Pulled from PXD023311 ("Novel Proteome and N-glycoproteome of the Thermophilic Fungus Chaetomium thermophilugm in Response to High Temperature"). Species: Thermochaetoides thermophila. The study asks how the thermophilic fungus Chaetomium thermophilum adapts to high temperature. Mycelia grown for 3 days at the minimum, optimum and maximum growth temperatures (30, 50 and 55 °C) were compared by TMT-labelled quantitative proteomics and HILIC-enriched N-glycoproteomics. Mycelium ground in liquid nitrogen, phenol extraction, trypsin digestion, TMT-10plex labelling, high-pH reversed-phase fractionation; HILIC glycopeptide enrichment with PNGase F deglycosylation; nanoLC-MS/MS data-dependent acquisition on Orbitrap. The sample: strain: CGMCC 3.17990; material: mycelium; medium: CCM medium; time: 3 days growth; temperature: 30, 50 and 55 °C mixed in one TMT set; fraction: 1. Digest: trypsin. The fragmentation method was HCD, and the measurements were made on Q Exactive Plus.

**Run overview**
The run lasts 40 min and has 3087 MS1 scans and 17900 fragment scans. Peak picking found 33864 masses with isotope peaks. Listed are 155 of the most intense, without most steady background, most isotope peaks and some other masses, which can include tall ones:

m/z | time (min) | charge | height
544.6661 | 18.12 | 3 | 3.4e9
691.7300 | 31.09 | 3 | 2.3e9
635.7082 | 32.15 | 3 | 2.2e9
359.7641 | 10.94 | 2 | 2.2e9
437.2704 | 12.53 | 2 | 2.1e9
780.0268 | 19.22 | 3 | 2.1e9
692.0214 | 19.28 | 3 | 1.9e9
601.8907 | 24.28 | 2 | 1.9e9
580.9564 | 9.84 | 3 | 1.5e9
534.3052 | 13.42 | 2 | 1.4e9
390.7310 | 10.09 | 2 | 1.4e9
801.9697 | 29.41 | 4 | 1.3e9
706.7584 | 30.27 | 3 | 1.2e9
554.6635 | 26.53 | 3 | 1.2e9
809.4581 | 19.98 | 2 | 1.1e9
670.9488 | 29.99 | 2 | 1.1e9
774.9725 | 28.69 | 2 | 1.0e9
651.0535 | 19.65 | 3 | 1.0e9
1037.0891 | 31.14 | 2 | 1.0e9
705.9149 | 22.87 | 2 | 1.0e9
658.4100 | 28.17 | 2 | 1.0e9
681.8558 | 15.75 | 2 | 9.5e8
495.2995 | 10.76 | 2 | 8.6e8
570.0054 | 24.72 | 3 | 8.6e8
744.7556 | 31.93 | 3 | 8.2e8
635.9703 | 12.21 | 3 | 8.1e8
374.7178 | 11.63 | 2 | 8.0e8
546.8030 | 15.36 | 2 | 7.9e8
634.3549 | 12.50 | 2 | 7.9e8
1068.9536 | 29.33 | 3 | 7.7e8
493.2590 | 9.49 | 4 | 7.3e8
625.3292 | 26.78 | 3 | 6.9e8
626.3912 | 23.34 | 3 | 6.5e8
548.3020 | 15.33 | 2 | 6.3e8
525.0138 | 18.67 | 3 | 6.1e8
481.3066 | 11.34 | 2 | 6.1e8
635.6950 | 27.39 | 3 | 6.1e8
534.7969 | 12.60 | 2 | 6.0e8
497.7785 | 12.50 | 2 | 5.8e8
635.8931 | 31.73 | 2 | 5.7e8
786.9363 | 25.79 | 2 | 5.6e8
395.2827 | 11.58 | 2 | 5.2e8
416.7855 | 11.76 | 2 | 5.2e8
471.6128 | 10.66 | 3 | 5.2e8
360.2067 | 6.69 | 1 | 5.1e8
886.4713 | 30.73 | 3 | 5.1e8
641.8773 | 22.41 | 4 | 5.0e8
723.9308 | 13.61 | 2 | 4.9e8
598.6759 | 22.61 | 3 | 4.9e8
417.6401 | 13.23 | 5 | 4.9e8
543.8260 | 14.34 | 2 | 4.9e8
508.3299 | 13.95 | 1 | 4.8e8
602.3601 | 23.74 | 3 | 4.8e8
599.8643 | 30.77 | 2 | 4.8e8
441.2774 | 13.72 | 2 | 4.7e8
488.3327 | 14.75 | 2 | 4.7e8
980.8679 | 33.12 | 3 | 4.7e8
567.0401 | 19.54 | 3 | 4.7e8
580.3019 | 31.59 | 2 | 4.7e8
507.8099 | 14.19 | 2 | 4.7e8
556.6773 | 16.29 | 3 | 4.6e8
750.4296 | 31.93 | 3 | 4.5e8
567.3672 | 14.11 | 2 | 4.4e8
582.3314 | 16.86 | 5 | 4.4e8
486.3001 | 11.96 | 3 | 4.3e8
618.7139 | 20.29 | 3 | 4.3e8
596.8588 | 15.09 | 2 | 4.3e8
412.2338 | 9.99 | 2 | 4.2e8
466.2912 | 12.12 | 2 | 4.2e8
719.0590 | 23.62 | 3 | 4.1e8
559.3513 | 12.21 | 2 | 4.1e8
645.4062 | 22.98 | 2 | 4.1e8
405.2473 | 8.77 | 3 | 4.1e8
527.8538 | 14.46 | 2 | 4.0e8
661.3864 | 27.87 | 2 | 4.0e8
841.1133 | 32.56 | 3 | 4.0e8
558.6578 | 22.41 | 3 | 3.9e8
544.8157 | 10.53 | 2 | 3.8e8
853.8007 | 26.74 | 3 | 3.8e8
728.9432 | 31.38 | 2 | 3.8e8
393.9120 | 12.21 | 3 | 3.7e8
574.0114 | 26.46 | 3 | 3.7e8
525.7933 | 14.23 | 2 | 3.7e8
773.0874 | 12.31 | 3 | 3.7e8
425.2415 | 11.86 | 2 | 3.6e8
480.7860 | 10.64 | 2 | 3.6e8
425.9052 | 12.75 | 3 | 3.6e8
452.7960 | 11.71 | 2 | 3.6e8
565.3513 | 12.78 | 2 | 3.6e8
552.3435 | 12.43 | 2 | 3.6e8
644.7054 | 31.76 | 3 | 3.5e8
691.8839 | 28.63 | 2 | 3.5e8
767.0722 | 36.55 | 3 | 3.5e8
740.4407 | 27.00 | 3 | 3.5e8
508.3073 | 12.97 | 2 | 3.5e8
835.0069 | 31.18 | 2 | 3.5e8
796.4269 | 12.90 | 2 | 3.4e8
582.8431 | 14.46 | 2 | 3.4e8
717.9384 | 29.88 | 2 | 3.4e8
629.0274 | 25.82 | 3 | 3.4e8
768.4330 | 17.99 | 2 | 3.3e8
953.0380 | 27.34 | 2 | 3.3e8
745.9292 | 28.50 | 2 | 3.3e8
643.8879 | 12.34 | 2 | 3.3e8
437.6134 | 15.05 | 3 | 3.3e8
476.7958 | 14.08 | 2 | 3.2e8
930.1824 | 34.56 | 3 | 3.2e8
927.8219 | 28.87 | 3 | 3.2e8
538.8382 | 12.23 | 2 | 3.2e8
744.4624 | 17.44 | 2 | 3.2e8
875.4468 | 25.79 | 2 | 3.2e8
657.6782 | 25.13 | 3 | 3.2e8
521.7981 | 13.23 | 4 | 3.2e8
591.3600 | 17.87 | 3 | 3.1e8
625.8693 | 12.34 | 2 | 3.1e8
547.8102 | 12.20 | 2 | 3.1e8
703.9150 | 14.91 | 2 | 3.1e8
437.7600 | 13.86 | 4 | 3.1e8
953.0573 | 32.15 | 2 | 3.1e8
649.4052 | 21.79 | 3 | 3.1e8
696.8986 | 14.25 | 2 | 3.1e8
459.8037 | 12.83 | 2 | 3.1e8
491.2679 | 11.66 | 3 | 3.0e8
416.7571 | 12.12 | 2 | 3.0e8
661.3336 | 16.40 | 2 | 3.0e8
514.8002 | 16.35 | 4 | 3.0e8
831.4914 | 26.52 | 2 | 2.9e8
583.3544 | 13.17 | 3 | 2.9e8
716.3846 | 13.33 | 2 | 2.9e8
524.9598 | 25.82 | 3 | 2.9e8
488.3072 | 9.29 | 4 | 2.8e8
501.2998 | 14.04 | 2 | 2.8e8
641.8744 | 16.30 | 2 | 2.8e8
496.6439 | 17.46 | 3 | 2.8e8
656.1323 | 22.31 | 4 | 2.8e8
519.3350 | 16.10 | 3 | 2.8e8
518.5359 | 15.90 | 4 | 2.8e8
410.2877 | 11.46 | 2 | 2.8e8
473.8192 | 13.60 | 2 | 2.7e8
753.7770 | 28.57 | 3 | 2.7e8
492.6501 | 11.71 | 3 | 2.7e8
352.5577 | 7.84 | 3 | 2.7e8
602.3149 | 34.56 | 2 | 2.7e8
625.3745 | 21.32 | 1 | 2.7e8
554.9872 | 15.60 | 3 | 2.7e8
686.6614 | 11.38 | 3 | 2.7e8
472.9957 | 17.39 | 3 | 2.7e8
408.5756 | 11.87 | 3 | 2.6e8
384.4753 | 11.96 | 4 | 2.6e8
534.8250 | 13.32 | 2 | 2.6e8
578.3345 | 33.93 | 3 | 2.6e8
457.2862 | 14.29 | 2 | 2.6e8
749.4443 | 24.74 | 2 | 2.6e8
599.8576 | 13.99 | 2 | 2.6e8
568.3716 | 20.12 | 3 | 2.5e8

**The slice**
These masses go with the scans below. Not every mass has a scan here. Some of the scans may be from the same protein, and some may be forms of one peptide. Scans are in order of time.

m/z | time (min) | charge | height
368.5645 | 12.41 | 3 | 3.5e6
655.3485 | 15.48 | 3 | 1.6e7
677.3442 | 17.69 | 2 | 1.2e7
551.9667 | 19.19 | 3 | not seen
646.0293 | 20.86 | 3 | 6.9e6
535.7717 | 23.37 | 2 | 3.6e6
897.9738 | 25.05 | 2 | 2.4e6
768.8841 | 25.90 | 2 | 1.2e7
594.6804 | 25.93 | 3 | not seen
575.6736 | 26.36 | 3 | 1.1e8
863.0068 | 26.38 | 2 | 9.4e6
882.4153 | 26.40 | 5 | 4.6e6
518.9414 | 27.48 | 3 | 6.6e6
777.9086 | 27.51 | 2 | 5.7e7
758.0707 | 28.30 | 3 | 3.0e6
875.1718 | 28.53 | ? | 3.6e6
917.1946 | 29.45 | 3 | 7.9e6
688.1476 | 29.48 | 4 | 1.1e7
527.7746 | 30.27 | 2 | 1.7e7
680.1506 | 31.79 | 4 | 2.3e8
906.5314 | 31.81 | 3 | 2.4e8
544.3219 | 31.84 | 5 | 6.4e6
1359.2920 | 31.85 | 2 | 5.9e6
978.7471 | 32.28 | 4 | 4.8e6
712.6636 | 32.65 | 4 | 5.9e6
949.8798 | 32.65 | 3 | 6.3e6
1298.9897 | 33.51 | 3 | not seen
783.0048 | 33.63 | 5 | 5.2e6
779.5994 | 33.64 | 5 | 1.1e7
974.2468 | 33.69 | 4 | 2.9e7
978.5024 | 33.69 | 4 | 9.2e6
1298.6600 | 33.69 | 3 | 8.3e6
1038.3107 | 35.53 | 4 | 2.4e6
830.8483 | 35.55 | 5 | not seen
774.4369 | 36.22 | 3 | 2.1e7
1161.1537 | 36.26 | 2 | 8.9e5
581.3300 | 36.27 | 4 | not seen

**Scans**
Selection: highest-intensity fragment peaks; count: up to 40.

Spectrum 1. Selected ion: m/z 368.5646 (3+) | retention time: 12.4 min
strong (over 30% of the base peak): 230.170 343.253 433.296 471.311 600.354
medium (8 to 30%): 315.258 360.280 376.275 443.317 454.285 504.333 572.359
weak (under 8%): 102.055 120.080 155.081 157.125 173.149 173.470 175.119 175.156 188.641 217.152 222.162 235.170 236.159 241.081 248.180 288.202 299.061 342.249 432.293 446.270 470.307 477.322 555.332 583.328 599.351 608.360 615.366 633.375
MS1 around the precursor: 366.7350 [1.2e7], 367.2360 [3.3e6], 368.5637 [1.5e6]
Peptide call: no peptide assigned

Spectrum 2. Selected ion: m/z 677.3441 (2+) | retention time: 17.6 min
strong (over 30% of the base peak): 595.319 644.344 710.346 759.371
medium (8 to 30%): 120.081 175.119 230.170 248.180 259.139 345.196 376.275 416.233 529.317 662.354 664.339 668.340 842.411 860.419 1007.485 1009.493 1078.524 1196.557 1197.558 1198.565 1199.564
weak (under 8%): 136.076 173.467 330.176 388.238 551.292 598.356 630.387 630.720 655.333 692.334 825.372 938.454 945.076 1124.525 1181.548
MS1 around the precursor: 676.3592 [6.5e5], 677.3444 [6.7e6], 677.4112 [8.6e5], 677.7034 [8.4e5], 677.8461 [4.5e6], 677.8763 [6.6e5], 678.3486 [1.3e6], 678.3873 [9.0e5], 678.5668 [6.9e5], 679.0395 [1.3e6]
Peptide call: [TMT6plex]-DALDN[Deamidated]TFATR (confidence 99%)
Protein: 40S ribosomal protein S4 (CTHT_0012920, G0S1A6, Chaetomium thermophilum)
Fragment ions: 120.081 imm. F, 175.119 y1, 230.170 tag ion, 259.139 y2-NH3, 330.176 y3-NH3, 345.196 b1, 388.238 a2, 416.233 b2, 529.317 b3, 595.319 y5, 644.344 b4, 668.340 p-H2O++, 692.334 y6-H2O, 710.346 y6, 759.371 b5, 825.372 y7, 842.411 b6-H2O, 860.419 b6, 938.454 y8, 1007.485 b7, 1009.493 y9, 1078.524 b8

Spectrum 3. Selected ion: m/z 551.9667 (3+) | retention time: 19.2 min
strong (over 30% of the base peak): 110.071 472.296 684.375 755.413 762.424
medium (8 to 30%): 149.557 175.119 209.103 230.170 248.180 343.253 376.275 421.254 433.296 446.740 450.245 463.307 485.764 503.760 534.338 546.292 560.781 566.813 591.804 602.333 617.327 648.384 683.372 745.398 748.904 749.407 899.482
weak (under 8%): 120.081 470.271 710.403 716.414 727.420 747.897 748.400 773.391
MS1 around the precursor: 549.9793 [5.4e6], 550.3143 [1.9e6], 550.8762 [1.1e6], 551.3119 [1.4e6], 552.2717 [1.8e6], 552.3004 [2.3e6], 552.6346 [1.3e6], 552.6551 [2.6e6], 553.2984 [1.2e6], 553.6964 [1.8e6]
Peptide call: [TMT6plex]-LEPDAHNNIFVR (confidence 99%)
Protein: DUF676 domain-containing protein (CTHT_0033670, G0S5U7, Chaetomium thermophilum)
Fragment ions: 110.071 imm. H, 120.081 imm. F, 175.119 y1, 209.103 int AH, 230.170 tag ion, 343.253 b1, 421.254 y3, 446.740 b6++, 450.245 y7++, 472.296 b2, 485.764 y8++, 503.760 b7++, 534.338 y4, 546.292 p-NH3+++, 560.781 b8++, 591.804 y10++, 617.327 b9++, 648.384 y5, 684.375 b4, 727.420 a5, 745.398 y6-NH3, 755.413 b5, 762.424 y6, 899.482 y7

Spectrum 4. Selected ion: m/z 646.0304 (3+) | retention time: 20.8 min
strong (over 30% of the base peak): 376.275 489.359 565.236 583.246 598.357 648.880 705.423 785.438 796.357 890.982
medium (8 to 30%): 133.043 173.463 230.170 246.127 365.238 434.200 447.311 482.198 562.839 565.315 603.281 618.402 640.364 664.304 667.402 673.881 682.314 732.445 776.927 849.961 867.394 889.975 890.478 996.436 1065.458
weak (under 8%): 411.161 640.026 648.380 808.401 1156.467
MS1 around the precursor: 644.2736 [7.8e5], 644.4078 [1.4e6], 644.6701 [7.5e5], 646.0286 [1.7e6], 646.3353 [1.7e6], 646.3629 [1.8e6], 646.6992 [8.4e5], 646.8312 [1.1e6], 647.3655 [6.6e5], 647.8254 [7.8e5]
Peptide call: [TMT6plex]-EEDK[TMT6plex]LSSVLSNTR (confidence 60%)
Protein: Structural maintenance of chromosomes protein (CTHT_0026200, G0S6B9, Chaetomium thermophilum), if the peptide is right
Fragment ions: 230.170 tag ion, 603.281 b3, 640.026 p-H2O+++, 640.364 p-NH3+++, 667.402 y10++, 673.881 b8++

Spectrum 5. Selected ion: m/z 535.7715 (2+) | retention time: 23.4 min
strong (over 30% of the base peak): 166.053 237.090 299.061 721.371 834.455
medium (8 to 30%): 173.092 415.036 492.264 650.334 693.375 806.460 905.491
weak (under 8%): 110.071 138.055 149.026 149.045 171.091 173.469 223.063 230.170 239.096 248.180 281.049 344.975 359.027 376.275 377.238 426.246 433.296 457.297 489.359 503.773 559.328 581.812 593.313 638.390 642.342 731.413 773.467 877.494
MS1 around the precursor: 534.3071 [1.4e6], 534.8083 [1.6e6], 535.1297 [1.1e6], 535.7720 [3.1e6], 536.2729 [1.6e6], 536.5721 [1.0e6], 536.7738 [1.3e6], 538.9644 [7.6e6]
Peptide call: [TMT6plex]-FDTGALAM[Oxidation] (confidence 99%)
Protein: 40S ribosomal protein S4 (CTHT_0012920, G0S1A6, Chaetomium thermophilum)
Fragment ions: 166.053 y1, 173.092 y2-CH4SO, 230.170 tag ion, 237.090 y2, 377.238 b1, 492.264 b2, 503.773 p-CH4SO++, 593.313 b3, 650.334 b4, 693.375 a5, 721.371 b5, 806.460 a6, 834.455 b6, 877.494 a7, 905.491 b7

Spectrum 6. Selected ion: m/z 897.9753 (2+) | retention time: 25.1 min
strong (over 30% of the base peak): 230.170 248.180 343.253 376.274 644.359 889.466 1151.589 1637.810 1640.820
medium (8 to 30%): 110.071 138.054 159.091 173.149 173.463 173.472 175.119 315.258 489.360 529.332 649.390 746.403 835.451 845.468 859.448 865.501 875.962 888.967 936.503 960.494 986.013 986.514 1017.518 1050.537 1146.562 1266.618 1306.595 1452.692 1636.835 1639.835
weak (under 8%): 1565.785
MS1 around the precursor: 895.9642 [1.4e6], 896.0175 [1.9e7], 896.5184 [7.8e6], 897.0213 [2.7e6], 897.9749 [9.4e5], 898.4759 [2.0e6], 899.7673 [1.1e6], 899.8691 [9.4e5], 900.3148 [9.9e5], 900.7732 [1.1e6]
Peptide call: [TMT6plex]-LWDTNTGEC[Carbamidomethyl]LK[TMT6plex] (confidence 99%)
Protein: CTLH domain-containing protein (CTHT_0061820, G0SFF1, Chaetomium thermophilum)
Fragment ions: 159.091 imm. W, 230.170 tag ion, 315.258 a1, 343.253 b1, 376.274 y1, 489.360 y2, 529.332 b2, 644.359 b3, 649.390 y3, 835.451 y5, 859.448 b5, 888.967 p-H2O++, 889.466 p-NH3++, 936.503 y6, 960.494 b6, 1017.518 b7, 1050.537 y7, 1146.562 b8, 1151.589 y8, 1266.618 y9, 1306.595 b9, 1452.692 y10

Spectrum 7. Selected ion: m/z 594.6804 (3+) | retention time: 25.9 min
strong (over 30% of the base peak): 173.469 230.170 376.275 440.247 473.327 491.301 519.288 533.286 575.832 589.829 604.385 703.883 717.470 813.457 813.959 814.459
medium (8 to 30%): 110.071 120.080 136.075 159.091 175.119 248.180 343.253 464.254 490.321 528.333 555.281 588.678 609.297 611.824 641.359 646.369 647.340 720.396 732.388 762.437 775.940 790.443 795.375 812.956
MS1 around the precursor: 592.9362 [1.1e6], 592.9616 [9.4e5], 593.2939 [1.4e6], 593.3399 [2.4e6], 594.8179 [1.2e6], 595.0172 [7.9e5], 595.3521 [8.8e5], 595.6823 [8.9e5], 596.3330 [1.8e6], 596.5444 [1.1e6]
Peptide call: [TMT6plex]-LSAPSH[Carbamidomethyl]WLLDK[TMT6plex] (confidence 70%)
Protein: 40S ribosomal protein S4 (CTHT_0012920, G0S1A6, Chaetomium thermophilum), if the peptide is right
Fragment ions: 110.071 imm. H, 159.091 imm. W, 230.170 tag ion, 343.253 b1, 376.275 y1, 440.247 b6++, 473.327 a3, 491.301 y2, 533.286 b7++, 588.678 p-H2O+++, 589.829 b8++, 604.385 y3, 641.359 y8++, 646.369 b9++, 703.883 b10++, 717.470 y4, 720.396 y10++

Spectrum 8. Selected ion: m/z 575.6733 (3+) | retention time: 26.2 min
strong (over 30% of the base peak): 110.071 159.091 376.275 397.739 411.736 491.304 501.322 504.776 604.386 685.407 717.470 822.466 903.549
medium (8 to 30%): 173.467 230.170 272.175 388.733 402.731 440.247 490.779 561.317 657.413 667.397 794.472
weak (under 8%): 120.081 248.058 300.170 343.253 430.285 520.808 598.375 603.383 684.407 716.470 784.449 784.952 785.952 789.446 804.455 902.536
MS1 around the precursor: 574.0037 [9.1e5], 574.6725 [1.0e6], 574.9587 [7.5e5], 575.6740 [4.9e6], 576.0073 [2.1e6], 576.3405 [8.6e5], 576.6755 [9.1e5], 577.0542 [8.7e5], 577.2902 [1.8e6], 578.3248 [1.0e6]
Peptide call: [TMT6plex]-LSAPSHWLLDK[TMT6plex] (confidence 99%)
Protein: 40S ribosomal protein S4 (CTHT_0012920, G0S1A6, Chaetomium thermophilum)
Fragment ions: 110.071 imm. H, 159.091 imm. W, 230.170 tag ion, 272.175 int WL-CO, 300.170 int WL, 343.253 b1, 376.275 y1, 402.731 b6-H2O++, 411.736 b6++, 430.285 b2, 491.304 y2, 501.322 b3, 504.776 b7++, 520.808 y6++, 561.317 b8++, 598.375 b4, 604.386 y3, 657.413 a5, 667.397 b5-H2O, 685.407 b5, 717.470 y4, 794.472 a6, 804.455 b6-H2O, 822.466 b6, 903.549 y5

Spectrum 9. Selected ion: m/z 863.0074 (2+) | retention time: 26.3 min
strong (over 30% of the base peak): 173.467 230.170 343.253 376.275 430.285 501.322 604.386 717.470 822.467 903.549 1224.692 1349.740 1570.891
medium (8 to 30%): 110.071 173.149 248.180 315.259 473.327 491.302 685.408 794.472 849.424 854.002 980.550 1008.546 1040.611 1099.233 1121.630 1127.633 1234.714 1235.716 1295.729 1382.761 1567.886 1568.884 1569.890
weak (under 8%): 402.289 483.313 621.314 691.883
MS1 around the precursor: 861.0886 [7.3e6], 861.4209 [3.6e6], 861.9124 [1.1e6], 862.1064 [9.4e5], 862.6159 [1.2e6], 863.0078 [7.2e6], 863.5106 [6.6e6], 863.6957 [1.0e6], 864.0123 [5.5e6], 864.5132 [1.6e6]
The same neutral mass as scan 8, in a different charge state and at about the same time. The peaks in common include that scan's b3, b5, b6, y1, y2, y3, y4 and y5.
Peptide call: [TMT6plex]-LSAPSHWLLDK[TMT6plex] (confidence 99%)
Protein: 40S ribosomal protein S4 (CTHT_0012920, G0S1A6, Chaetomium thermophilum)
Fragment ions: 110.071 imm. H, 230.170 tag ion, 315.259 a1, 343.253 b1, 376.275 y1, 402.289 a2, 430.285 b2, 473.327 a3, 483.313 b3-H2O, 491.302 y2, 501.322 b3, 604.386 y3, 621.314 int PSHWL, 685.408 b5, 691.883 y10++, 717.470 y4, 794.472 a6, 822.467 b6, 854.002 p-H2O++, 903.549 y5, 980.550 a7, 1008.546 b7, 1040.611 y6, 1121.630 b8, 1127.633 y7, 1224.692 y8, 1234.714 b9, 1235.716 b9 isotope, 1295.729 y9, 1349.740 b10, 1382.761 y10

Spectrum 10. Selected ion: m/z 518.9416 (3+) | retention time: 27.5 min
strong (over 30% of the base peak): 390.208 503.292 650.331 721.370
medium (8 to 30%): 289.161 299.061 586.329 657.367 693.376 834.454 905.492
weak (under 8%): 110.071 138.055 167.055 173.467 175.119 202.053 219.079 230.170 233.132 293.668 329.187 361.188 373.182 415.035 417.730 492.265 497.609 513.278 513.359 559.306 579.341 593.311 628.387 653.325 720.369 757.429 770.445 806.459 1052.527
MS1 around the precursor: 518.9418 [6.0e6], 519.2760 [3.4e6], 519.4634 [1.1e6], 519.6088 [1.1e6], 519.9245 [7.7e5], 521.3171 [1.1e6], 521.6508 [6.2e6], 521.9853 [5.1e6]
Compared with scan 5, this peptide measures about 484.27 Da heavier. The peaks in common include that scan's b2, b3, b4, b5, b6 and b7.
Peptide call: [TMT6plex]-FDTGALAM[Oxidation]ITGGR (confidence 99%)
Protein: 40S ribosomal protein S4 (CTHT_0012920, G0S1A6, Chaetomium thermophilum)
Fragment ions: 175.119 y1, 219.079 int AM[Oxidation], 230.170 tag ion, 289.161 y3, 329.187 y7-CH4SO++, 361.188 y7++, 373.182 y4-NH3, 390.208 y4, 417.730 y8++, 492.265 b2, 497.609 p-CH4SO+++, 503.292 y5, 586.329 y6-CH4SO, 593.311 b3, 650.331 b4, 657.367 y7-CH4SO, 693.376 a5, 721.370 b5, 770.445 y8-CH4SO, 806.459 a6, 834.454 b6, 905.492 b7, 1052.527 b8

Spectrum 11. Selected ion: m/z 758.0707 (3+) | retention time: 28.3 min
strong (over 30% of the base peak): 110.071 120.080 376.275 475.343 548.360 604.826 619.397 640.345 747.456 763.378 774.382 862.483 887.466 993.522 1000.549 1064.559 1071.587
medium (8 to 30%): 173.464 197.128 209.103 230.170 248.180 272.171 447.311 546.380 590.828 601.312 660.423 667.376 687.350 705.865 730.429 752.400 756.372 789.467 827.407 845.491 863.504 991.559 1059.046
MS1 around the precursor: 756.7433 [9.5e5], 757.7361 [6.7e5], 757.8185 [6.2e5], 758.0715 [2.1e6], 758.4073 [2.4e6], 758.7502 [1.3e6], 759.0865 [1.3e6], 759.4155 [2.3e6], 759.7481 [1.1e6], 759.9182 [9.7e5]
Peptide call: [TMT6plex]-EQAESILAHAMDQATAK[TMT6plex] (confidence 99%)
Protein: Structural maintenance of chromosomes protein (CTHT_0026200, G0S6B9, Chaetomium thermophilum)
Fragment ions: 110.071 imm. H, 209.103 int AH, 230.170 tag ion, 376.275 y1, 447.311 y2, 548.360 y3, 601.312 y9++, 604.826 b9++, 619.397 y4, 640.345 b10++, 687.350 b4, 705.865 b11++, 730.429 y5-NH3, 747.456 y5, 752.400 p-NH3+++, 756.372 b5-H2O, 763.378 b12++, 774.382 b5, 827.407 b13++, 862.483 y6, 887.466 b6, 993.522 y7, 1000.549 b7, 1064.559 y8, 1071.587 b8

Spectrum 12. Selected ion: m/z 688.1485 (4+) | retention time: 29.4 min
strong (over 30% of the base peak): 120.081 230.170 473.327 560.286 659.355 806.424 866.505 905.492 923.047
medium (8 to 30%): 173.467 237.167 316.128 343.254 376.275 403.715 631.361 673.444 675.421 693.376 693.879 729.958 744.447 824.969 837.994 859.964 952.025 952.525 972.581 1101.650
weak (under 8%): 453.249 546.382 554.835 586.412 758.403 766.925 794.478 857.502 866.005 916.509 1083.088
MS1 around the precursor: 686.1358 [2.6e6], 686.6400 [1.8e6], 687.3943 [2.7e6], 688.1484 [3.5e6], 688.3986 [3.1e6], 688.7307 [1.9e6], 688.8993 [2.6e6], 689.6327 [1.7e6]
Peptide call: [TMT6plex]-ESNVFVIGSEK[TMT6plex]PW[Dioxidation]ISLPK[TMT6plex] (confidence 85%)
Protein: 40S ribosomal protein S4 (CTHT_0012920, G0S1A6, Chaetomium thermophilum)
Fragment ions: 120.081 imm. F, 230.170 tag ion, 237.167 y2++, 316.128 int PW[Dioxidation], 376.275 y1, 473.327 y2, 560.286 b3, 586.412 y3, 631.361 a4, 659.355 b4, 673.444 y4, 729.958 y8++, 794.478 y9++, 806.424 b5, 824.969 b11++, 837.994 y10++, 857.502 y11-H2O++, 866.505 y11++, 905.492 b6, 923.047 y12++, 972.581 y13++, 1101.650 y7

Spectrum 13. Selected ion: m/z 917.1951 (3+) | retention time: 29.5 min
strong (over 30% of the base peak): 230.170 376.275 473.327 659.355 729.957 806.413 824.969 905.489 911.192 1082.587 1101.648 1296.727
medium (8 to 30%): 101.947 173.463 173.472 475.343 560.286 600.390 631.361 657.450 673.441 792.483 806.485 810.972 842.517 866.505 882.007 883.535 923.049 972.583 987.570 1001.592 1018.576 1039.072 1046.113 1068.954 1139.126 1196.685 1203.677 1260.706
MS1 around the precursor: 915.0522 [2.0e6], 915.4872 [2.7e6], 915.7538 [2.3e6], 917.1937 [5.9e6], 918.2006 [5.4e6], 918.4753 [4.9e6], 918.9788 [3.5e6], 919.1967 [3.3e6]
The same neutral mass as scan 12, at another charge and at about the same time. Recurring here: that scan's y1, y2, y4, y7, y8++, y11++, y12++ and y13++.
Peptide call: [TMT6plex]-ESNVFVIGSEK[TMT6plex]PW[Dioxidation]ISLPK[TMT6plex] (confidence 85%)
Protein: 40S ribosomal protein S4 (CTHT_0012920, G0S1A6, Chaetomium thermophilum)
Fragment ions: 230.170 tag ion, 376.275 y1, 473.327 y2, 560.286 b3, 631.361 a4, 659.355 b4, 673.441 y4, 729.957 y8++, 824.969 b11++, 866.505 y11++, 905.489 b6, 911.192 p-H2O+++, 923.049 y12++, 972.583 y13++, 987.570 y6-NH3, 1018.576 b7, 1039.072 b14++, 1046.113 y14++, 1082.587 b15++, 1101.648 y7, 1139.126 b16++

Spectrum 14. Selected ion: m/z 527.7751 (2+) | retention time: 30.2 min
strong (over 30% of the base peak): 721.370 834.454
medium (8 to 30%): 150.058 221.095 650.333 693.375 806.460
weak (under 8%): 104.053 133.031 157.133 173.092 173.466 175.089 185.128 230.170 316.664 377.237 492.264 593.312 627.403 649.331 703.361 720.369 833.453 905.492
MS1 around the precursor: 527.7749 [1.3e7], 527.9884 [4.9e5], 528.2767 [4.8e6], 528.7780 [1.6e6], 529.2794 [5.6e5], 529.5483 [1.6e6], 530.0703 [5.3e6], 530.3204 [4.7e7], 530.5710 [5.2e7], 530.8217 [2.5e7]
Relative to scan 5, this peptide measures about 15.99 Da lighter. Shared peaks include that scan's b1, b2, b3, b4, b5, b6 and b7. Shifted by that mass: that scan's y1 to 150.058, y2 to 221.095.
Peptide call: [TMT6plex]-FDTGALAM (confidence 99%)
Protein: 40S ribosomal protein S4 (CTHT_0012920, G0S1A6, Chaetomium thermophilum)
Fragment ions: 104.053 imm. M, 150.058 y1, 157.133 int AL-CO, 185.128 int AL, 221.095 y2, 230.170 tag ion, 377.237 b1, 492.264 b2, 593.312 b3, 650.333 b4, 693.375 a5, 703.361 b5-H2O, 721.370 b5, 806.460 a6, 834.454 b6, 905.492 b7

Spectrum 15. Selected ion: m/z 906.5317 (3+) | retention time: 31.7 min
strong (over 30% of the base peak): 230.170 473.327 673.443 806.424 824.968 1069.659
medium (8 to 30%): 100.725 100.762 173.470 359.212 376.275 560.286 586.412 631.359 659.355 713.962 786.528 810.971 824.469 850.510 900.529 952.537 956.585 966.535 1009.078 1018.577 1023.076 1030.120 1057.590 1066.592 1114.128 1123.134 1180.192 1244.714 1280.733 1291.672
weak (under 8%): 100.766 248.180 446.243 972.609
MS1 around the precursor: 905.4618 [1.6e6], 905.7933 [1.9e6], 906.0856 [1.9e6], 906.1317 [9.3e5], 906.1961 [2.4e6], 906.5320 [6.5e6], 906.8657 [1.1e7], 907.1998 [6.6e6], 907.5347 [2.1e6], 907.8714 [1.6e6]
Relative to scan 13, this peptide measures about 31.99 Da lighter. The peaks in common include scan 13's b3, b4, b7, b11++, y1, y2 and y4. Shifted by that mass, divided by the ion's charge: that scan's b14++ to 1023.076, b15++ to 1066.592, b16++ to 1123.134, y7 to 1069.659, y8++ to 713.962.
Peptide call: [TMT6plex]-ESNVFVIGSEK[TMT6plex]PWISLPK[TMT6plex] (confidence 99%)
Protein: 40S ribosomal protein S4 (CTHT_0012920, G0S1A6, Chaetomium thermophilum)
Fragment ions: 230.170 tag ion, 359.212 b1, 376.275 y1, 446.243 b2, 473.327 y2, 560.286 b3, 586.412 y3, 631.359 a4, 659.355 b4, 673.443 y4, 713.962 y8++, 786.528 y5, 806.424 b5, 824.968 b11++, 850.510 y11++, 900.529 p-H2O+++, 956.585 y13++, 966.535 b13++, 972.609 y6, 1018.577 b7, 1023.076 b14++, 1030.120 y14++, 1057.590 b8-H2O, 1066.592 b15++, 1069.659 y7, 1114.128 b16-H2O++, 1123.134 b16++, 1180.192 y17++, 1291.672 b10

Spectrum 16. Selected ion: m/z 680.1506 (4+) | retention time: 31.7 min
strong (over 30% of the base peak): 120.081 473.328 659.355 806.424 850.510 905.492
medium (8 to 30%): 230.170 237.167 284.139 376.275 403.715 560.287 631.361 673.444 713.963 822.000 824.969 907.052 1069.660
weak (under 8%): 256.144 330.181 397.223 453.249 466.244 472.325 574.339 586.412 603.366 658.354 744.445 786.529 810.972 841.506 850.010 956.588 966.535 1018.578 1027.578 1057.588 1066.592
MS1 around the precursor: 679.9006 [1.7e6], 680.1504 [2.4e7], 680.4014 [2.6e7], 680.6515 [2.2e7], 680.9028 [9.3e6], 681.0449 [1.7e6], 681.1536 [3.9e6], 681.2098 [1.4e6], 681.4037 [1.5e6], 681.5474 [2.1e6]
The same neutral mass as scan 15, at another charge and at about the same time. Recurring here: scan 15's y2, y3, y4, y5, y7, y8++, y11++ and y13++.
Peptide call: [TMT6plex]-ESNVFVIGSEK[TMT6plex]PWISLPK[TMT6plex] (confidence 99%)
Protein: 40S ribosomal protein S4 (CTHT_0012920, G0S1A6, Chaetomium thermophilum)
Fragment ions: 120.081 imm. F, 230.170 tag ion, 237.167 y2++, 256.144 int PW-CO, 284.139 int PW, 376.275 y1, 397.223 int PWI, 473.328 y2, 560.287 b3, 574.339 int SEK[TMT6plex], 586.412 y3, 631.361 a4, 659.355 b4, 673.444 y4, 713.963 y8++, 786.529 y5, 806.424 b5, 822.000 y10++, 824.969 b11++, 841.506 y11-H2O++, 850.510 y11++, 905.492 b6, 907.052 y12++, 956.588 y13++, 966.535 b13++, 1018.578 b7, 1057.588 b8-H2O, 1066.592 b15++, 1069.660 y7

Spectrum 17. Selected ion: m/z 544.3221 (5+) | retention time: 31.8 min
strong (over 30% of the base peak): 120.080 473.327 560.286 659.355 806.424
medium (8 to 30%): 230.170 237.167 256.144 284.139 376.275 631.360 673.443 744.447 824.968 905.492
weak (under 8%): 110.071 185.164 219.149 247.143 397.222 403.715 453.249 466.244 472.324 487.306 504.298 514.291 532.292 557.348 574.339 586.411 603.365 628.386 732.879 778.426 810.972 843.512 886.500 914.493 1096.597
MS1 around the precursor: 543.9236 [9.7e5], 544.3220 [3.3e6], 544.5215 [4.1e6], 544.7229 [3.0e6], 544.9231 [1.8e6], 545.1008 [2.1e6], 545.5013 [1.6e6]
The same neutral mass as scan 16, at another charge and at about the same time. The peaks in common include scan 16's b5, b6, b11++, y1, y2, y2++, y3 and y4.
Peptide call: [TMT6plex]-ESNVFVIGSEK[TMT6plex]PWISLPK[TMT6plex] (confidence 99%)
Protein: 40S ribosomal protein S4 (CTHT_0012920, G0S1A6, Chaetomium thermophilum)
Fragment ions: 120.080 imm. F, 219.149 int VF-CO, 230.170 tag ion, 237.167 y2++, 247.143 int VF, 256.144 int PW-CO, 284.139 int PW, 376.275 y1, 397.222 int PWI, 473.327 y2, 487.306 int EK[TMT6plex], 532.292 a3, 560.286 b3, 574.339 int SEK[TMT6plex], 586.411 y3, 631.360 a4, 659.355 b4, 673.443 y4, 778.426 a5, 806.424 b5, 824.968 b11++, 905.492 b6

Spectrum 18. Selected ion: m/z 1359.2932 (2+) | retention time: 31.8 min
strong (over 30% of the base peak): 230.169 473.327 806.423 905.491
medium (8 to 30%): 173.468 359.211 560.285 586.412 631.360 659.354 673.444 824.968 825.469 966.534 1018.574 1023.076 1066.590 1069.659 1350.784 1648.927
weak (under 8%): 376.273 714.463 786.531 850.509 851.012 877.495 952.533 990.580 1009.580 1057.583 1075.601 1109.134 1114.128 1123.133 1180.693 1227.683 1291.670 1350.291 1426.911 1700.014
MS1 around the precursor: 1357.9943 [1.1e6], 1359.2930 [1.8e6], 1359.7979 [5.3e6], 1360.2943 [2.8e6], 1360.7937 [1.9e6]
The same neutral mass as scan 15, in a different charge state and at about the same time. The peaks in common include scan 15's b16++, y1, y2, y3, y4, y5, y7 and y11++.
Peptide call: [TMT6plex]-ESNVFVIGSEK[TMT6plex]PWISLPK[TMT6plex] (confidence 99%)
Protein: 40S ribosomal protein S4 (CTHT_0012920, G0S1A6, Chaetomium thermophilum)
Fragment ions: 230.169 tag ion, 359.211 b1, 376.273 y1, 473.327 y2, 560.285 b3, 586.412 y3, 631.360 a4, 659.354 b4, 673.444 y4, 786.531 y5, 806.423 b5, 824.968 b11++, 825.469 b11++ isotope, 850.509 y11++, 851.012 y11++ isotope, 877.495 a6, 905.491 b6, 966.534 b13++, 990.580 a7, 1018.574 b7, 1023.076 b14++, 1057.583 b8-H2O, 1066.590 b15++, 1069.659 y7, 1075.601 b8, 1114.128 b16-H2O++, 1123.133 b16++, 1291.670 b10, 1350.291 p-H2O++, 1350.784 p-NH3++, 1426.911 y8, 1648.927 b11, 1700.014 y11

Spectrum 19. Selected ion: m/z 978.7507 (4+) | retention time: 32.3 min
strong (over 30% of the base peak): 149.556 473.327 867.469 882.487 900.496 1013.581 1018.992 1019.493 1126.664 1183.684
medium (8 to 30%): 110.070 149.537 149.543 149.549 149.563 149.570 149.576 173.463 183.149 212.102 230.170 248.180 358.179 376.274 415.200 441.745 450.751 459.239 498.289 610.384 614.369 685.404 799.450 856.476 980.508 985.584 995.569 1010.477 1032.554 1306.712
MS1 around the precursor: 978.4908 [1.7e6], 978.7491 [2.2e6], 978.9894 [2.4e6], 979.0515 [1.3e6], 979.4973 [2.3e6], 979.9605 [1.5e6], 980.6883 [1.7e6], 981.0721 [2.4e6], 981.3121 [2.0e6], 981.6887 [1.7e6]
Peptide call: [TMT6plex]-VGIDANTILGPIM[Oxidation]AFDPNASC[Carbamidomethyl]NSPTLQPC[Carbamidomethyl]HPK[TMT6plex] as its M+2 isotope (confidence 85%)
Protein: Glucoamylase (CTHT_0020730, G0S3E5, Chaetomium thermophilum)
Fragment ions: 110.070 imm. H, 212.102 int PN, 230.170 tag ion, 358.179 int PIM[Oxidation], 376.274 y1, 415.200 int GPIM[Oxidation], 473.327 y2, 610.384 y3, 614.369 b4, 685.404 b5, 799.450 b6, 867.469 y5, 882.487 b7-H2O, 900.496 b7, 985.584 a8, 995.569 b8-H2O, 1010.477 y16-NH3++, 1013.581 b8, 1018.992 y16++, 1019.493 y16++ isotope, 1126.664 b9, 1183.684 b10, 1306.712 y9

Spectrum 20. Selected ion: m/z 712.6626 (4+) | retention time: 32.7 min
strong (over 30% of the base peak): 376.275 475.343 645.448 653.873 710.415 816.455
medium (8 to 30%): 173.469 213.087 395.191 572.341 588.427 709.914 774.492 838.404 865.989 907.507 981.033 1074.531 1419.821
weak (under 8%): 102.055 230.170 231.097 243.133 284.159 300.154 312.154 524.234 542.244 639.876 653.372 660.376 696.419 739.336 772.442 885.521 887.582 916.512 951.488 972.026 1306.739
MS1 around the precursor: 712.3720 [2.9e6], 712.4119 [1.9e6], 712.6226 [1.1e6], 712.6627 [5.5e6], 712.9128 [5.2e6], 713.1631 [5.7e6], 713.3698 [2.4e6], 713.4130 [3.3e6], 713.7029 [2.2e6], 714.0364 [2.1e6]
Peptide call: [TMT6plex]-LK[TMT6plex]EENAYIPDVTELEGLVK[TMT6plex] (confidence 99%)
Protein: Aminotransferase-like protein (CTHT_0055130, G0SBX4, Chaetomium thermophilum)
Fragment ions: 102.055 imm. E, 213.087 int PD, 230.170 tag ion, 231.097 int TE, 243.133 int EL, 300.154 int LEG, 312.154 int PDV, 376.275 y1, 475.343 y2, 542.244 int PDVTE, 572.341 b6++, 588.427 y3, 645.448 y4, 653.873 b7++, 710.415 b8++, 774.492 y5, 816.455 b10++, 865.989 b11++, 887.582 y6, 907.507 b12-H2O++, 916.512 b12++, 972.026 b13-H2O++, 981.033 b13++, 1306.739 b7, 1419.821 b8
Likely co-fragmented peptide: [TMT6plex]-ETLSPAMDILVSSNFER, charge 3, m/z 713.37; its peaks: 660.376 b4, 739.336 y6, 838.404 y7, 951.488 y8, 1074.531 b8

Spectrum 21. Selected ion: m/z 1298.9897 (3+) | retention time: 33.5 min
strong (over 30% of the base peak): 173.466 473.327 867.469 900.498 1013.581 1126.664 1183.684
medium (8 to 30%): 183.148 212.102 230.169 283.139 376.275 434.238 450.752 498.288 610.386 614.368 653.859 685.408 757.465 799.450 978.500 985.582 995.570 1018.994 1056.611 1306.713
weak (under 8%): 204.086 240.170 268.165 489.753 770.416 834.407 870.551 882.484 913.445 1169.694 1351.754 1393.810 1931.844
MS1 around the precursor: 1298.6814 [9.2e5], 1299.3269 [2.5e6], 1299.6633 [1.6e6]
Peptide call: [TMT6plex]-VGIDANTILGPIMAFDPNASC[Carbamidomethyl]NSPTLQPC[Carbamidomethyl]HPK[TMT6plex] as its M+1 isotope (confidence 90%); alternatively [TMT6plex]-VGIDANTILGPIMAFDPN[Deamidated]ASC[Carbamidomethyl]NSPTLQPC[Carbamidomethyl]HPK[TMT6plex] (confidence 5%)
Deamidation and a 13C precursor both add about 1 Da.
Protein: Glucoamylase (CTHT_0020730, G0S3E5, Chaetomium thermophilum)
Fragment ions (first sequence): 212.102 int PN, 230.169 tag ion, 268.165 int LGP, 283.139 int PNA, 376.275 y1, 434.238 y5++, 473.327 y2, 489.753 y6-NH3++, 610.386 y3, 614.368 b4, 653.859 y9++, 685.408 b5, 770.416 y4, 799.450 b6, 834.407 y12++, 867.469 y5, 882.484 b7-H2O, 900.498 b7, 913.445 y14++, 978.500 y6-NH3, 985.582 a8, 995.570 b8-H2O, 1013.581 b8, 1018.994 y16++, 1126.664 b9, 1183.684 b10, 1306.713 y9, 1393.810 b12

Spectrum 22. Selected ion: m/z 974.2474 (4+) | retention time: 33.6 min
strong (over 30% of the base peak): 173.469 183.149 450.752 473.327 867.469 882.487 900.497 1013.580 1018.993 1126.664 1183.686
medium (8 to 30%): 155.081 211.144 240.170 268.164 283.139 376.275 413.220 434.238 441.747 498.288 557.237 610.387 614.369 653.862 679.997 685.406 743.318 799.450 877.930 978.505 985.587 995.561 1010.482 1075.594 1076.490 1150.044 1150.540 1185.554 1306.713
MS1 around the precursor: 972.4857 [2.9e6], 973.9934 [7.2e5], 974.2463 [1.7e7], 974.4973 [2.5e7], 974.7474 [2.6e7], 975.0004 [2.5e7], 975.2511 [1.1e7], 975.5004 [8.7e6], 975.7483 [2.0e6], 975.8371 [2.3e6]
Peptide call: [TMT6plex]-VGIDANTILGPIMAFDPNASC[Carbamidomethyl]NSPTLQPC[Carbamidomethyl]HPK[TMT6plex] (confidence 99%)
Protein: Glucoamylase (CTHT_0020730, G0S3E5, Chaetomium thermophilum)
Fragment ions: 155.081 int GP, 183.149 int PI-CO, 211.144 int PI, 268.164 int LGP, 283.139 int PNA, 376.275 y1, 413.220 int PIMA, 434.238 y5++, 473.327 y2, 610.387 y3, 614.369 b4, 653.862 y9++, 685.406 b5, 799.450 b6, 867.469 y5, 877.930 y13++, 882.487 b7-H2O, 900.497 b7, 978.505 y6-NH3, 985.587 a8, 995.561 b8-H2O, 1010.482 y16-NH3++, 1013.580 b8, 1018.993 y16++, 1126.664 b9, 1150.044 y18++, 1150.540 y18++ isotope, 1183.686 b10, 1185.554 y19++, 1306.713 y9

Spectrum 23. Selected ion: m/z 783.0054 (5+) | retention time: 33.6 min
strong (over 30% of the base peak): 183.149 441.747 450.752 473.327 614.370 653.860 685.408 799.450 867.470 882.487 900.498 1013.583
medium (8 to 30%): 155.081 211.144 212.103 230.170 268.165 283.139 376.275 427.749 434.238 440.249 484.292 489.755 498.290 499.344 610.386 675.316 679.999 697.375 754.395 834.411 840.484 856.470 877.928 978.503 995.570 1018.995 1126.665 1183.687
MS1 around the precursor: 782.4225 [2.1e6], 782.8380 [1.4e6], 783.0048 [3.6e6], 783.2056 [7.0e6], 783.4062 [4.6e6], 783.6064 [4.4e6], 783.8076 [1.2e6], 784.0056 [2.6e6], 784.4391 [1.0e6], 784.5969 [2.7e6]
Peptide call: [TMT6plex]-VGIDANTILGPIM[Oxidation]AFDPNASC[Carbamidomethyl]NSPTLQPC[Carbamidomethyl]HPK[TMT6plex] as its M+1 isotope (confidence 90%)
Protein: Glucoamylase (CTHT_0020730, G0S3E5, Chaetomium thermophilum)
Fragment ions: 155.081 int GP, 183.149 int PI-CO, 211.144 int PI, 212.103 int PN, 230.170 tag ion, 268.165 int LGP, 283.139 int PNA, 376.275 y1, 434.238 y5++, 440.249 int PTLQ, 473.327 y2, 489.755 y6-NH3++, 499.344 b3, 610.386 y3, 614.370 b4, 653.860 y9++, 685.408 b5, 697.375 y10++, 754.395 y11++, 799.450 b6, 834.411 y12++, 867.470 y5, 877.928 y13++, 882.487 b7-H2O, 900.498 b7, 978.503 y6-NH3, 995.570 b8-H2O, 1013.583 b8, 1018.995 y16++, 1126.665 b9, 1183.687 b10

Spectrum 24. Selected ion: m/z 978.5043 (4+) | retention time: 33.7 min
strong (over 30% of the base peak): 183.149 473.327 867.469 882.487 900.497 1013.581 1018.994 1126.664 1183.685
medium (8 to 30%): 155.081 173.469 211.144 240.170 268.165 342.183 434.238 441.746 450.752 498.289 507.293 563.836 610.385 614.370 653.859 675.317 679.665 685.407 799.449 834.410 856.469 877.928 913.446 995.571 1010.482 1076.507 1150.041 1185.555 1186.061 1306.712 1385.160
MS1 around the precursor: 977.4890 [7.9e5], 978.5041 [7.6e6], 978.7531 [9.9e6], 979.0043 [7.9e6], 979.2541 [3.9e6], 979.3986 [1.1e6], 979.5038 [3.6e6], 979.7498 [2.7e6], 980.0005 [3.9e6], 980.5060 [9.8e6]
Peptide call: [TMT6plex]-VGIDANTILGPIM[Oxidation]AFDPNASC[Carbamidomethyl]NSPTLQPC[Carbamidomethyl]HPK[TMT6plex] as its M+1 isotope (confidence 90%)
Protein: Glucoamylase (CTHT_0020730, G0S3E5, Chaetomium thermophilum)
Fragment ions: 155.081 int GP, 183.149 int PI-CO, 211.144 int PI, 268.165 int LGP, 434.238 y5++, 473.327 y2, 610.385 y3, 614.370 b4, 653.859 y9++, 679.665 y16+++, 685.407 b5, 799.449 b6, 834.410 y12++, 867.469 y5, 877.928 y13++, 882.487 b7-H2O, 900.497 b7, 913.446 y14++, 995.571 b8-H2O, 1010.482 y16-NH3++, 1013.581 b8, 1018.994 y16++, 1076.507 y17++, 1126.664 b9, 1150.041 y18++, 1183.685 b10, 1185.555 y19++, 1186.061 y19++ isotope, 1306.712 y9

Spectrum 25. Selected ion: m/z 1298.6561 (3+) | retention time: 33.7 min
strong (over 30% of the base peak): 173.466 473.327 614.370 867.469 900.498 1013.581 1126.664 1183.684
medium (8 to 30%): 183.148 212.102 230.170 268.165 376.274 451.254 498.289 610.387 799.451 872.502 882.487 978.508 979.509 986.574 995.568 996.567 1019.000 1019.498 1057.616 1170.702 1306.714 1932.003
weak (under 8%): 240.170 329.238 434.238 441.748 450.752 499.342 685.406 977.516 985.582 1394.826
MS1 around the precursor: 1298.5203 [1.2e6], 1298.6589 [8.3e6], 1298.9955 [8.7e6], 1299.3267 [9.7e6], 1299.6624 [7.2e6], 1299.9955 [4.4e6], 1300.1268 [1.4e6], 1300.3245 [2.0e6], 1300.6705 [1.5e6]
The same neutral mass as scan 22, in a different charge state and at about the same time. Shared peaks include scan 22's b10, y1, y2, y3, y5, y5++, y9 and y16++.
Peptide call: [TMT6plex]-VGIDANTILGPIMAFDPNASC[Carbamidomethyl]NSPTLQPC[Carbamidomethyl]HPK[TMT6plex] (confidence 90%)
Protein: Glucoamylase (CTHT_0020730, G0S3E5, Chaetomium thermophilum)
Fragment ions: 212.102 int PN, 230.170 tag ion, 268.165 int LGP, 329.238 b1, 376.274 y1, 434.238 y5++, 473.327 y2, 499.342 b3, 610.387 y3, 614.370 b4, 685.406 b5, 799.451 b6, 867.469 y5, 872.502 a7, 882.487 b7-H2O, 900.498 b7, 978.508 y6-NH3, 979.509 y6-NH3 isotope, 985.582 a8, 995.568 b8-H2O, 996.567 b8-H2O isotope, 1013.581 b8, 1019.000 y16++, 1126.664 b9, 1183.684 b10, 1306.714 y9

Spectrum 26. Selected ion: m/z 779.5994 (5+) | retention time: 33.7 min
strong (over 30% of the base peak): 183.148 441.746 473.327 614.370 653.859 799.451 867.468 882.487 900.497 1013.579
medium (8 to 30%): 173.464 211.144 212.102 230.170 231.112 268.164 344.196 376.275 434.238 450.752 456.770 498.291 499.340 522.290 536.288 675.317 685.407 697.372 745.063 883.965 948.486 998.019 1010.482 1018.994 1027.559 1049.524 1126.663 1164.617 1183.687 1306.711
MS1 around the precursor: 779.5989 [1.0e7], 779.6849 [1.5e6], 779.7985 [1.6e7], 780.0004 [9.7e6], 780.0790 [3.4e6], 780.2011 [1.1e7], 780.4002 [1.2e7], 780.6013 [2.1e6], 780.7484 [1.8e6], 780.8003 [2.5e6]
The same neutral mass as scan 22, in a different charge state and at about the same time. Recurring here: scan 22's b10, y1, y2, y5, y5++, y9, y9++ and y16++.
Peptide call: [TMT6plex]-VGIDANTILGPIMAFDPNASC[Carbamidomethyl]NSPTLQPC[Carbamidomethyl]HPK[TMT6plex] (confidence 90%)
Protein: Glucoamylase (CTHT_0020730, G0S3E5, Chaetomium thermophilum)
Fragment ions: 183.148 int PI-CO, 211.144 int PI, 212.102 int PN, 230.170 tag ion, 268.164 int LGP, 376.275 y1, 434.238 y5++, 473.327 y2, 499.340 b3, 614.370 b4, 653.859 y9++, 675.317 int PIMAFD, 685.407 b5, 697.372 y10++, 799.451 b6, 867.468 y5, 882.487 b7-H2O, 900.497 b7, 1010.482 y16-NH3++, 1013.579 b8, 1018.994 y16++, 1126.663 b9, 1183.687 b10, 1306.711 y9

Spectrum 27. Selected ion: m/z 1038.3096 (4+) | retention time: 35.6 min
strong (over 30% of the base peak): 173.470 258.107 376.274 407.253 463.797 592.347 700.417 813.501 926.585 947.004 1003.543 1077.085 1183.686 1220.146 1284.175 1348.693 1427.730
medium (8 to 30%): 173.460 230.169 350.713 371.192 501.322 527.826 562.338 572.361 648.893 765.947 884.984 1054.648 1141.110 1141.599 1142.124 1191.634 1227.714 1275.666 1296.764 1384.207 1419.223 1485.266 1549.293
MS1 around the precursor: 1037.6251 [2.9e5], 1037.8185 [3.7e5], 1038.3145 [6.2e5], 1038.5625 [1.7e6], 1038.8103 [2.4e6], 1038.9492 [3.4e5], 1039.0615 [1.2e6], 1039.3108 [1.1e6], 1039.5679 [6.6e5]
Peptide call: [TMT6plex]-TAVAQLLQEISAEQGTQFIC[Carbamidomethyl]TTFRPEIVQVADK[TMT6plex] (confidence 99%)
Protein: Structural maintenance of chromosomes protein (CTHT_0026200, G0S6B9, Chaetomium thermophilum)
Fragment ions: 230.169 tag ion, 258.107 int QE, 371.192 int LQE, 376.274 y1, 501.322 b3, 562.338 y3, 572.361 b4, 700.417 b5, 765.947 y11++, 813.501 b6, 926.585 b7, 947.004 y14++, 1003.543 y15++, 1054.648 b8, 1077.085 y16++, 1141.110 y17++, 1183.686 b9, 1191.634 y18++, 1220.146 y19++, 1227.714 y9, 1275.666 y20-NH3++, 1284.175 y20++, 1296.764 b10, 1348.693 y21++, 1384.207 y22++, 1419.223 y23-NH3++, 1427.730 y23++

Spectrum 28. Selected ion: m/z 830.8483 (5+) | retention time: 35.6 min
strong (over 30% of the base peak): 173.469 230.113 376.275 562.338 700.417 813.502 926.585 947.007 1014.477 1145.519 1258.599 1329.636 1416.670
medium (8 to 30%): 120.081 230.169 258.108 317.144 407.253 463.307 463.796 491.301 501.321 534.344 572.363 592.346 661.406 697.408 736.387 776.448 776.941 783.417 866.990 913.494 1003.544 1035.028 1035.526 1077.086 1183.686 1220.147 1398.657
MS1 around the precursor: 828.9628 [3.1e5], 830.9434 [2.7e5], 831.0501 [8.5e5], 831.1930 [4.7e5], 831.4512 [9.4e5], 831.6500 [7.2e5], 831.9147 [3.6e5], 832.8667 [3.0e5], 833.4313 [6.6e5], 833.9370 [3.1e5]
The same neutral mass as scan 27, in a different charge state and at about the same time. Shared peaks include that scan's b7, b9, y1, y3, y14++, y15++, y16++ and y19++.
Peptide call: [TMT6plex]-TAVAQLLQEISAEQGTQFIC[Carbamidomethyl]TTFRPEIVQVADK[TMT6plex] (confidence 90%)
Protein: Structural maintenance of chromosomes protein (CTHT_0026200, G0S6B9, Chaetomium thermophilum)
Fragment ions: 120.081 imm. F, 230.113 int TQ, 230.169 tag ion, 258.108 int QE, 376.275 y1, 491.301 y2, 501.321 b3, 562.338 y3, 572.363 b4, 661.406 y4, 700.417 b5, 813.502 b6, 866.990 y13++, 926.585 b7, 947.007 y14++, 1003.544 y15++, 1077.086 y16++, 1183.686 b9, 1220.147 y19++

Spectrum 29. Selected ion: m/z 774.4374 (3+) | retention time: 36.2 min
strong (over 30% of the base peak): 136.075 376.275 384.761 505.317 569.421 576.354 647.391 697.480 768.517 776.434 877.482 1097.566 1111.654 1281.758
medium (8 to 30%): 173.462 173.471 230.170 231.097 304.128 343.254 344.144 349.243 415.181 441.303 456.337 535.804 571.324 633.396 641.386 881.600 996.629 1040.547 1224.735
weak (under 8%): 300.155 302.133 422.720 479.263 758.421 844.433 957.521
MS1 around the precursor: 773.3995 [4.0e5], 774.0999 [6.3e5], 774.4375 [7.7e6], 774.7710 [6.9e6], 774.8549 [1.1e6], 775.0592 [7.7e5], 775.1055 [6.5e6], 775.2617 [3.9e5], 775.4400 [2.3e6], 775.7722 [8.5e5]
Peptide call: [TMT6plex]-ILIQALDDLGYTEAAEK[TMT6plex] (confidence 99%)
Protein: CTLH domain-containing protein (CTHT_0061820, G0SFF1, Chaetomium thermophilum)
Fragment ions: 136.075 imm. Y, 230.170 tag ion, 231.097 int TE, 300.155 int ALD, 302.133 int TEA, 343.254 b1, 344.144 int LDD, 376.275 y1, 415.181 int ALDD, 456.337 b2, 505.317 y2, 569.421 b3, 576.354 y3, 647.391 y4, 697.480 b4, 758.421 y5-H2O, 768.517 b5, 776.434 y5, 877.482 y6, 881.600 b6, 996.629 b7, 1040.547 y7, 1097.566 y8, 1111.654 b8, 1224.735 b9, 1281.758 b10

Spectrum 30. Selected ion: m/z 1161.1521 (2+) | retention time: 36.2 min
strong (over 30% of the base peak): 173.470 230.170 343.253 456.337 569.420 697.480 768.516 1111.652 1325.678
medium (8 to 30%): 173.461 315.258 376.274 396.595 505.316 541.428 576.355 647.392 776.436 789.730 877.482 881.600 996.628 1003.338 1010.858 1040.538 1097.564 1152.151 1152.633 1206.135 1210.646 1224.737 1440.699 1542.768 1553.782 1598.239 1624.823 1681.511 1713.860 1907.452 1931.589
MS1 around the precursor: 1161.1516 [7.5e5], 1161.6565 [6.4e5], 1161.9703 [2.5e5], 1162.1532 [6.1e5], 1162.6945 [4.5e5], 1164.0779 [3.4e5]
The same neutral mass as scan 29, at another charge and at about the same time. The peaks in common include scan 29's y1, y2, y3, y4, y5, y6, y7 and y8.
Peptide call: [TMT6plex]-ILIQALDDLGYTEAAEK[TMT6plex] (confidence 99%)
Protein: CTLH domain-containing protein (CTHT_0061820, G0SFF1, Chaetomium thermophilum)
Fragment ions: 230.170 tag ion, 315.258 a1, 343.253 b1, 376.274 y1, 456.337 b2, 505.316 y2, 541.428 a3, 569.420 b3, 576.355 y3, 647.392 y4, 697.480 b4, 768.516 b5, 776.436 y5, 877.482 y6, 881.600 b6, 996.628 b7, 1040.538 y7, 1097.564 y8, 1111.652 b8, 1152.151 p-H2O++, 1152.633 p-NH3++, 1210.646 y9, 1224.737 b9, 1325.678 y10, 1440.699 y11, 1553.782 y12, 1624.823 y13

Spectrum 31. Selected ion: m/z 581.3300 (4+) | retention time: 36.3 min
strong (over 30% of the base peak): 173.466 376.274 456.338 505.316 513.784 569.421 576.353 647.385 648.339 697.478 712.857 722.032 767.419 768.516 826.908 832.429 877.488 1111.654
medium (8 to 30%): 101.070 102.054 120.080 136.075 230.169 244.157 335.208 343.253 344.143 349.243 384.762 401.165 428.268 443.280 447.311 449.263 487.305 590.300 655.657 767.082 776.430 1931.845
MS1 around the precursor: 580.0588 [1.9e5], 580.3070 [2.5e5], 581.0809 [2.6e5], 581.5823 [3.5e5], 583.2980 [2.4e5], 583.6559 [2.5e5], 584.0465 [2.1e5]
Peptide call: [TMT6plex]-ILIQALDDLGYTEAAEK[TMT6plex] as its M+1 isotope (confidence 99%)
Protein: CTLH domain-containing protein (CTHT_0061820, G0SFF1, Chaetomium thermophilum)
Fragment ions: 101.070 imm. Q, 102.054 imm. E, 136.075 imm. Y, 230.169 tag ion, 244.157 y2-H2O++, 343.253 b1, 344.143 int LDD, 376.274 y1, 401.165 int DDLG, 456.338 b2, 487.305 y2-H2O, 505.316 y2, 569.421 b3, 576.353 y3, 647.385 y4, 697.478 b4, 768.516 b5, 776.430 y5, 1111.654 b8

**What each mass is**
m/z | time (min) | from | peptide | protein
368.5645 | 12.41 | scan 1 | unknown | -
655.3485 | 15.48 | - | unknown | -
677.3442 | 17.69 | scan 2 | [TMT6plex]-DALDN[Deamidated]TFATR | 40S ribosomal protein S4 (G0S1A6)
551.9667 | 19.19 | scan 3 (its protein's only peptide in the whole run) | [TMT6plex]-LEPDAHNNIFVR | DUF676 domain-containing protein (G0S5U7) (rests on one peptide)
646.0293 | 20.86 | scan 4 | [TMT6plex]-EEDK[TMT6plex]LSSVLSNTR (uncertain) | Structural maintenance of chromosomes protein (G0S6B9), if the peptide is right
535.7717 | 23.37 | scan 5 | [TMT6plex]-FDTGALAM[Oxidation] | 40S ribosomal protein S4 (G0S1A6)
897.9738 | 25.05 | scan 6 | [TMT6plex]-LWDTNTGEC[Carbamidomethyl]LK[TMT6plex] | CTLH domain-containing protein (G0SFF1)
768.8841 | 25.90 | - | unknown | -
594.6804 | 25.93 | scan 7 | [TMT6plex]-LSAPSH[Carbamidomethyl]WLLDK[TMT6plex] (uncertain) | 40S ribosomal protein S4 (G0S1A6), if the peptide is right
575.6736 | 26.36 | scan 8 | [TMT6plex]-LSAPSHWLLDK[TMT6plex] | 40S ribosomal protein S4 (G0S1A6)
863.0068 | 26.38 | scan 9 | [TMT6plex]-LSAPSHWLLDK[TMT6plex] | 40S ribosomal protein S4 (G0S1A6)
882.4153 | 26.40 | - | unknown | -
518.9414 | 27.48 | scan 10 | [TMT6plex]-FDTGALAM[Oxidation]ITGGR | 40S ribosomal protein S4 (G0S1A6)
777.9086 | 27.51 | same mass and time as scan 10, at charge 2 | [TMT6plex]-FDTGALAM[Oxidation]ITGGR | 40S ribosomal protein S4 (G0S1A6)
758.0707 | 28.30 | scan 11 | [TMT6plex]-EQAESILAHAMDQATAK[TMT6plex] | Structural maintenance of chromosomes protein (G0S6B9)
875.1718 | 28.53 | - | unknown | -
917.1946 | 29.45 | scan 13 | [TMT6plex]-ESNVFVIGSEK[TMT6plex]PW[Dioxidation]ISLPK[TMT6plex] | 40S ribosomal protein S4 (G0S1A6)
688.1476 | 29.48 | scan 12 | [TMT6plex]-ESNVFVIGSEK[TMT6plex]PW[Dioxidation]ISLPK[TMT6plex] | 40S ribosomal protein S4 (G0S1A6)
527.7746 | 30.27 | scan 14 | [TMT6plex]-FDTGALAM | 40S ribosomal protein S4 (G0S1A6)
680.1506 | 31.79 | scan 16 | [TMT6plex]-ESNVFVIGSEK[TMT6plex]PWISLPK[TMT6plex] | 40S ribosomal protein S4 (G0S1A6)
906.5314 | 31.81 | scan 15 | [TMT6plex]-ESNVFVIGSEK[TMT6plex]PWISLPK[TMT6plex] | 40S ribosomal protein S4 (G0S1A6)
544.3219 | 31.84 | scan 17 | [TMT6plex]-ESNVFVIGSEK[TMT6plex]PWISLPK[TMT6plex] | 40S ribosomal protein S4 (G0S1A6)
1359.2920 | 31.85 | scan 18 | [TMT6plex]-ESNVFVIGSEK[TMT6plex]PWISLPK[TMT6plex] | 40S ribosomal protein S4 (G0S1A6)
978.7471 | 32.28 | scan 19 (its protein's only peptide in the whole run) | [TMT6plex]-VGIDANTILGPIM[Oxidation]AFDPNASC[Carbamidomethyl]NSPTLQPC[Carbamidomethyl]HPK[TMT6plex] as its M+2 isotope | Glucoamylase (G0S3E5) (rests on one peptide)
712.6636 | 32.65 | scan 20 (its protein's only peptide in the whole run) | [TMT6plex]-LK[TMT6plex]EENAYIPDVTELEGLVK[TMT6plex] | Aminotransferase-like protein (G0SBX4) (rests on one peptide)
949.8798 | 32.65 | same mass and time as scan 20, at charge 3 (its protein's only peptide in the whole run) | [TMT6plex]-LK[TMT6plex]EENAYIPDVTELEGLVK[TMT6plex] | Aminotransferase-like protein (G0SBX4) (rests on one peptide)
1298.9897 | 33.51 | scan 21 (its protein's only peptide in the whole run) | [TMT6plex]-VGIDANTILGPIMAFDPNASC[Carbamidomethyl]NSPTLQPC[Carbamidomethyl]HPK[TMT6plex] as its M+1 isotope | Glucoamylase (G0S3E5) (rests on one peptide)
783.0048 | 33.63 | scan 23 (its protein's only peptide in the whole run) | [TMT6plex]-VGIDANTILGPIM[Oxidation]AFDPNASC[Carbamidomethyl]NSPTLQPC[Carbamidomethyl]HPK[TMT6plex] as its M+1 isotope | Glucoamylase (G0S3E5) (rests on one peptide)
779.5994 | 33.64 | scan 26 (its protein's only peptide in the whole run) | [TMT6plex]-VGIDANTILGPIMAFDPNASC[Carbamidomethyl]NSPTLQPC[Carbamidomethyl]HPK[TMT6plex] | Glucoamylase (G0S3E5) (rests on one peptide)
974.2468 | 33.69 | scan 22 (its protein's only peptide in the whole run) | [TMT6plex]-VGIDANTILGPIMAFDPNASC[Carbamidomethyl]NSPTLQPC[Carbamidomethyl]HPK[TMT6plex] | Glucoamylase (G0S3E5) (rests on one peptide)
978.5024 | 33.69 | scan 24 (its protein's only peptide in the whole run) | [TMT6plex]-VGIDANTILGPIM[Oxidation]AFDPNASC[Carbamidomethyl]NSPTLQPC[Carbamidomethyl]HPK[TMT6plex] as its M+1 isotope | Glucoamylase (G0S3E5) (rests on one peptide)
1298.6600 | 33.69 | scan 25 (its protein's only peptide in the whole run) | [TMT6plex]-VGIDANTILGPIMAFDPNASC[Carbamidomethyl]NSPTLQPC[Carbamidomethyl]HPK[TMT6plex] | Glucoamylase (G0S3E5) (rests on one peptide)
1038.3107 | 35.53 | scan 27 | [TMT6plex]-TAVAQLLQEISAEQGTQFIC[Carbamidomethyl]TTFRPEIVQVADK[TMT6plex] | Structural maintenance of chromosomes protein (G0S6B9)
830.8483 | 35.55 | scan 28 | [TMT6plex]-TAVAQLLQEISAEQGTQFIC[Carbamidomethyl]TTFRPEIVQVADK[TMT6plex] | Structural maintenance of chromosomes protein (G0S6B9)
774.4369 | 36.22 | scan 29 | [TMT6plex]-ILIQALDDLGYTEAAEK[TMT6plex] | CTLH domain-containing protein (G0SFF1)
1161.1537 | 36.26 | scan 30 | [TMT6plex]-ILIQALDDLGYTEAAEK[TMT6plex] | CTLH domain-containing protein (G0SFF1)
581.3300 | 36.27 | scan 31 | [TMT6plex]-ILIQALDDLGYTEAAEK[TMT6plex] as its M+1 isotope | CTLH domain-containing protein (G0SFF1)

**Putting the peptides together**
- Scans 2, 5, 8, 9, 10, 12, 13, 14, 15, 16, 17 and 18: 5 peptides of 40S ribosomal protein S4 (CTHT_0012920, G0S1A6, Chaetomium thermophilum). These scans cover residues 12-22, 175-187 and 212-239 of its 264 residues. Scan 7 may belong here too.
- Scans 6, 29, 30 and 31: 2 peptides of CTLH domain-containing protein (CTHT_0061820, G0SFF1, Chaetomium thermophilum). These scans cover residues 264-280 and 551-561 of its 797 residues.
- Scans 11, 27 and 28: 2 peptides of Structural maintenance of chromosomes protein (CTHT_0026200, G0S6B9, Chaetomium thermophilum). These scans cover residues 491-507 and 1144-1176 of its 1207 residues. Scan 4 may belong here too.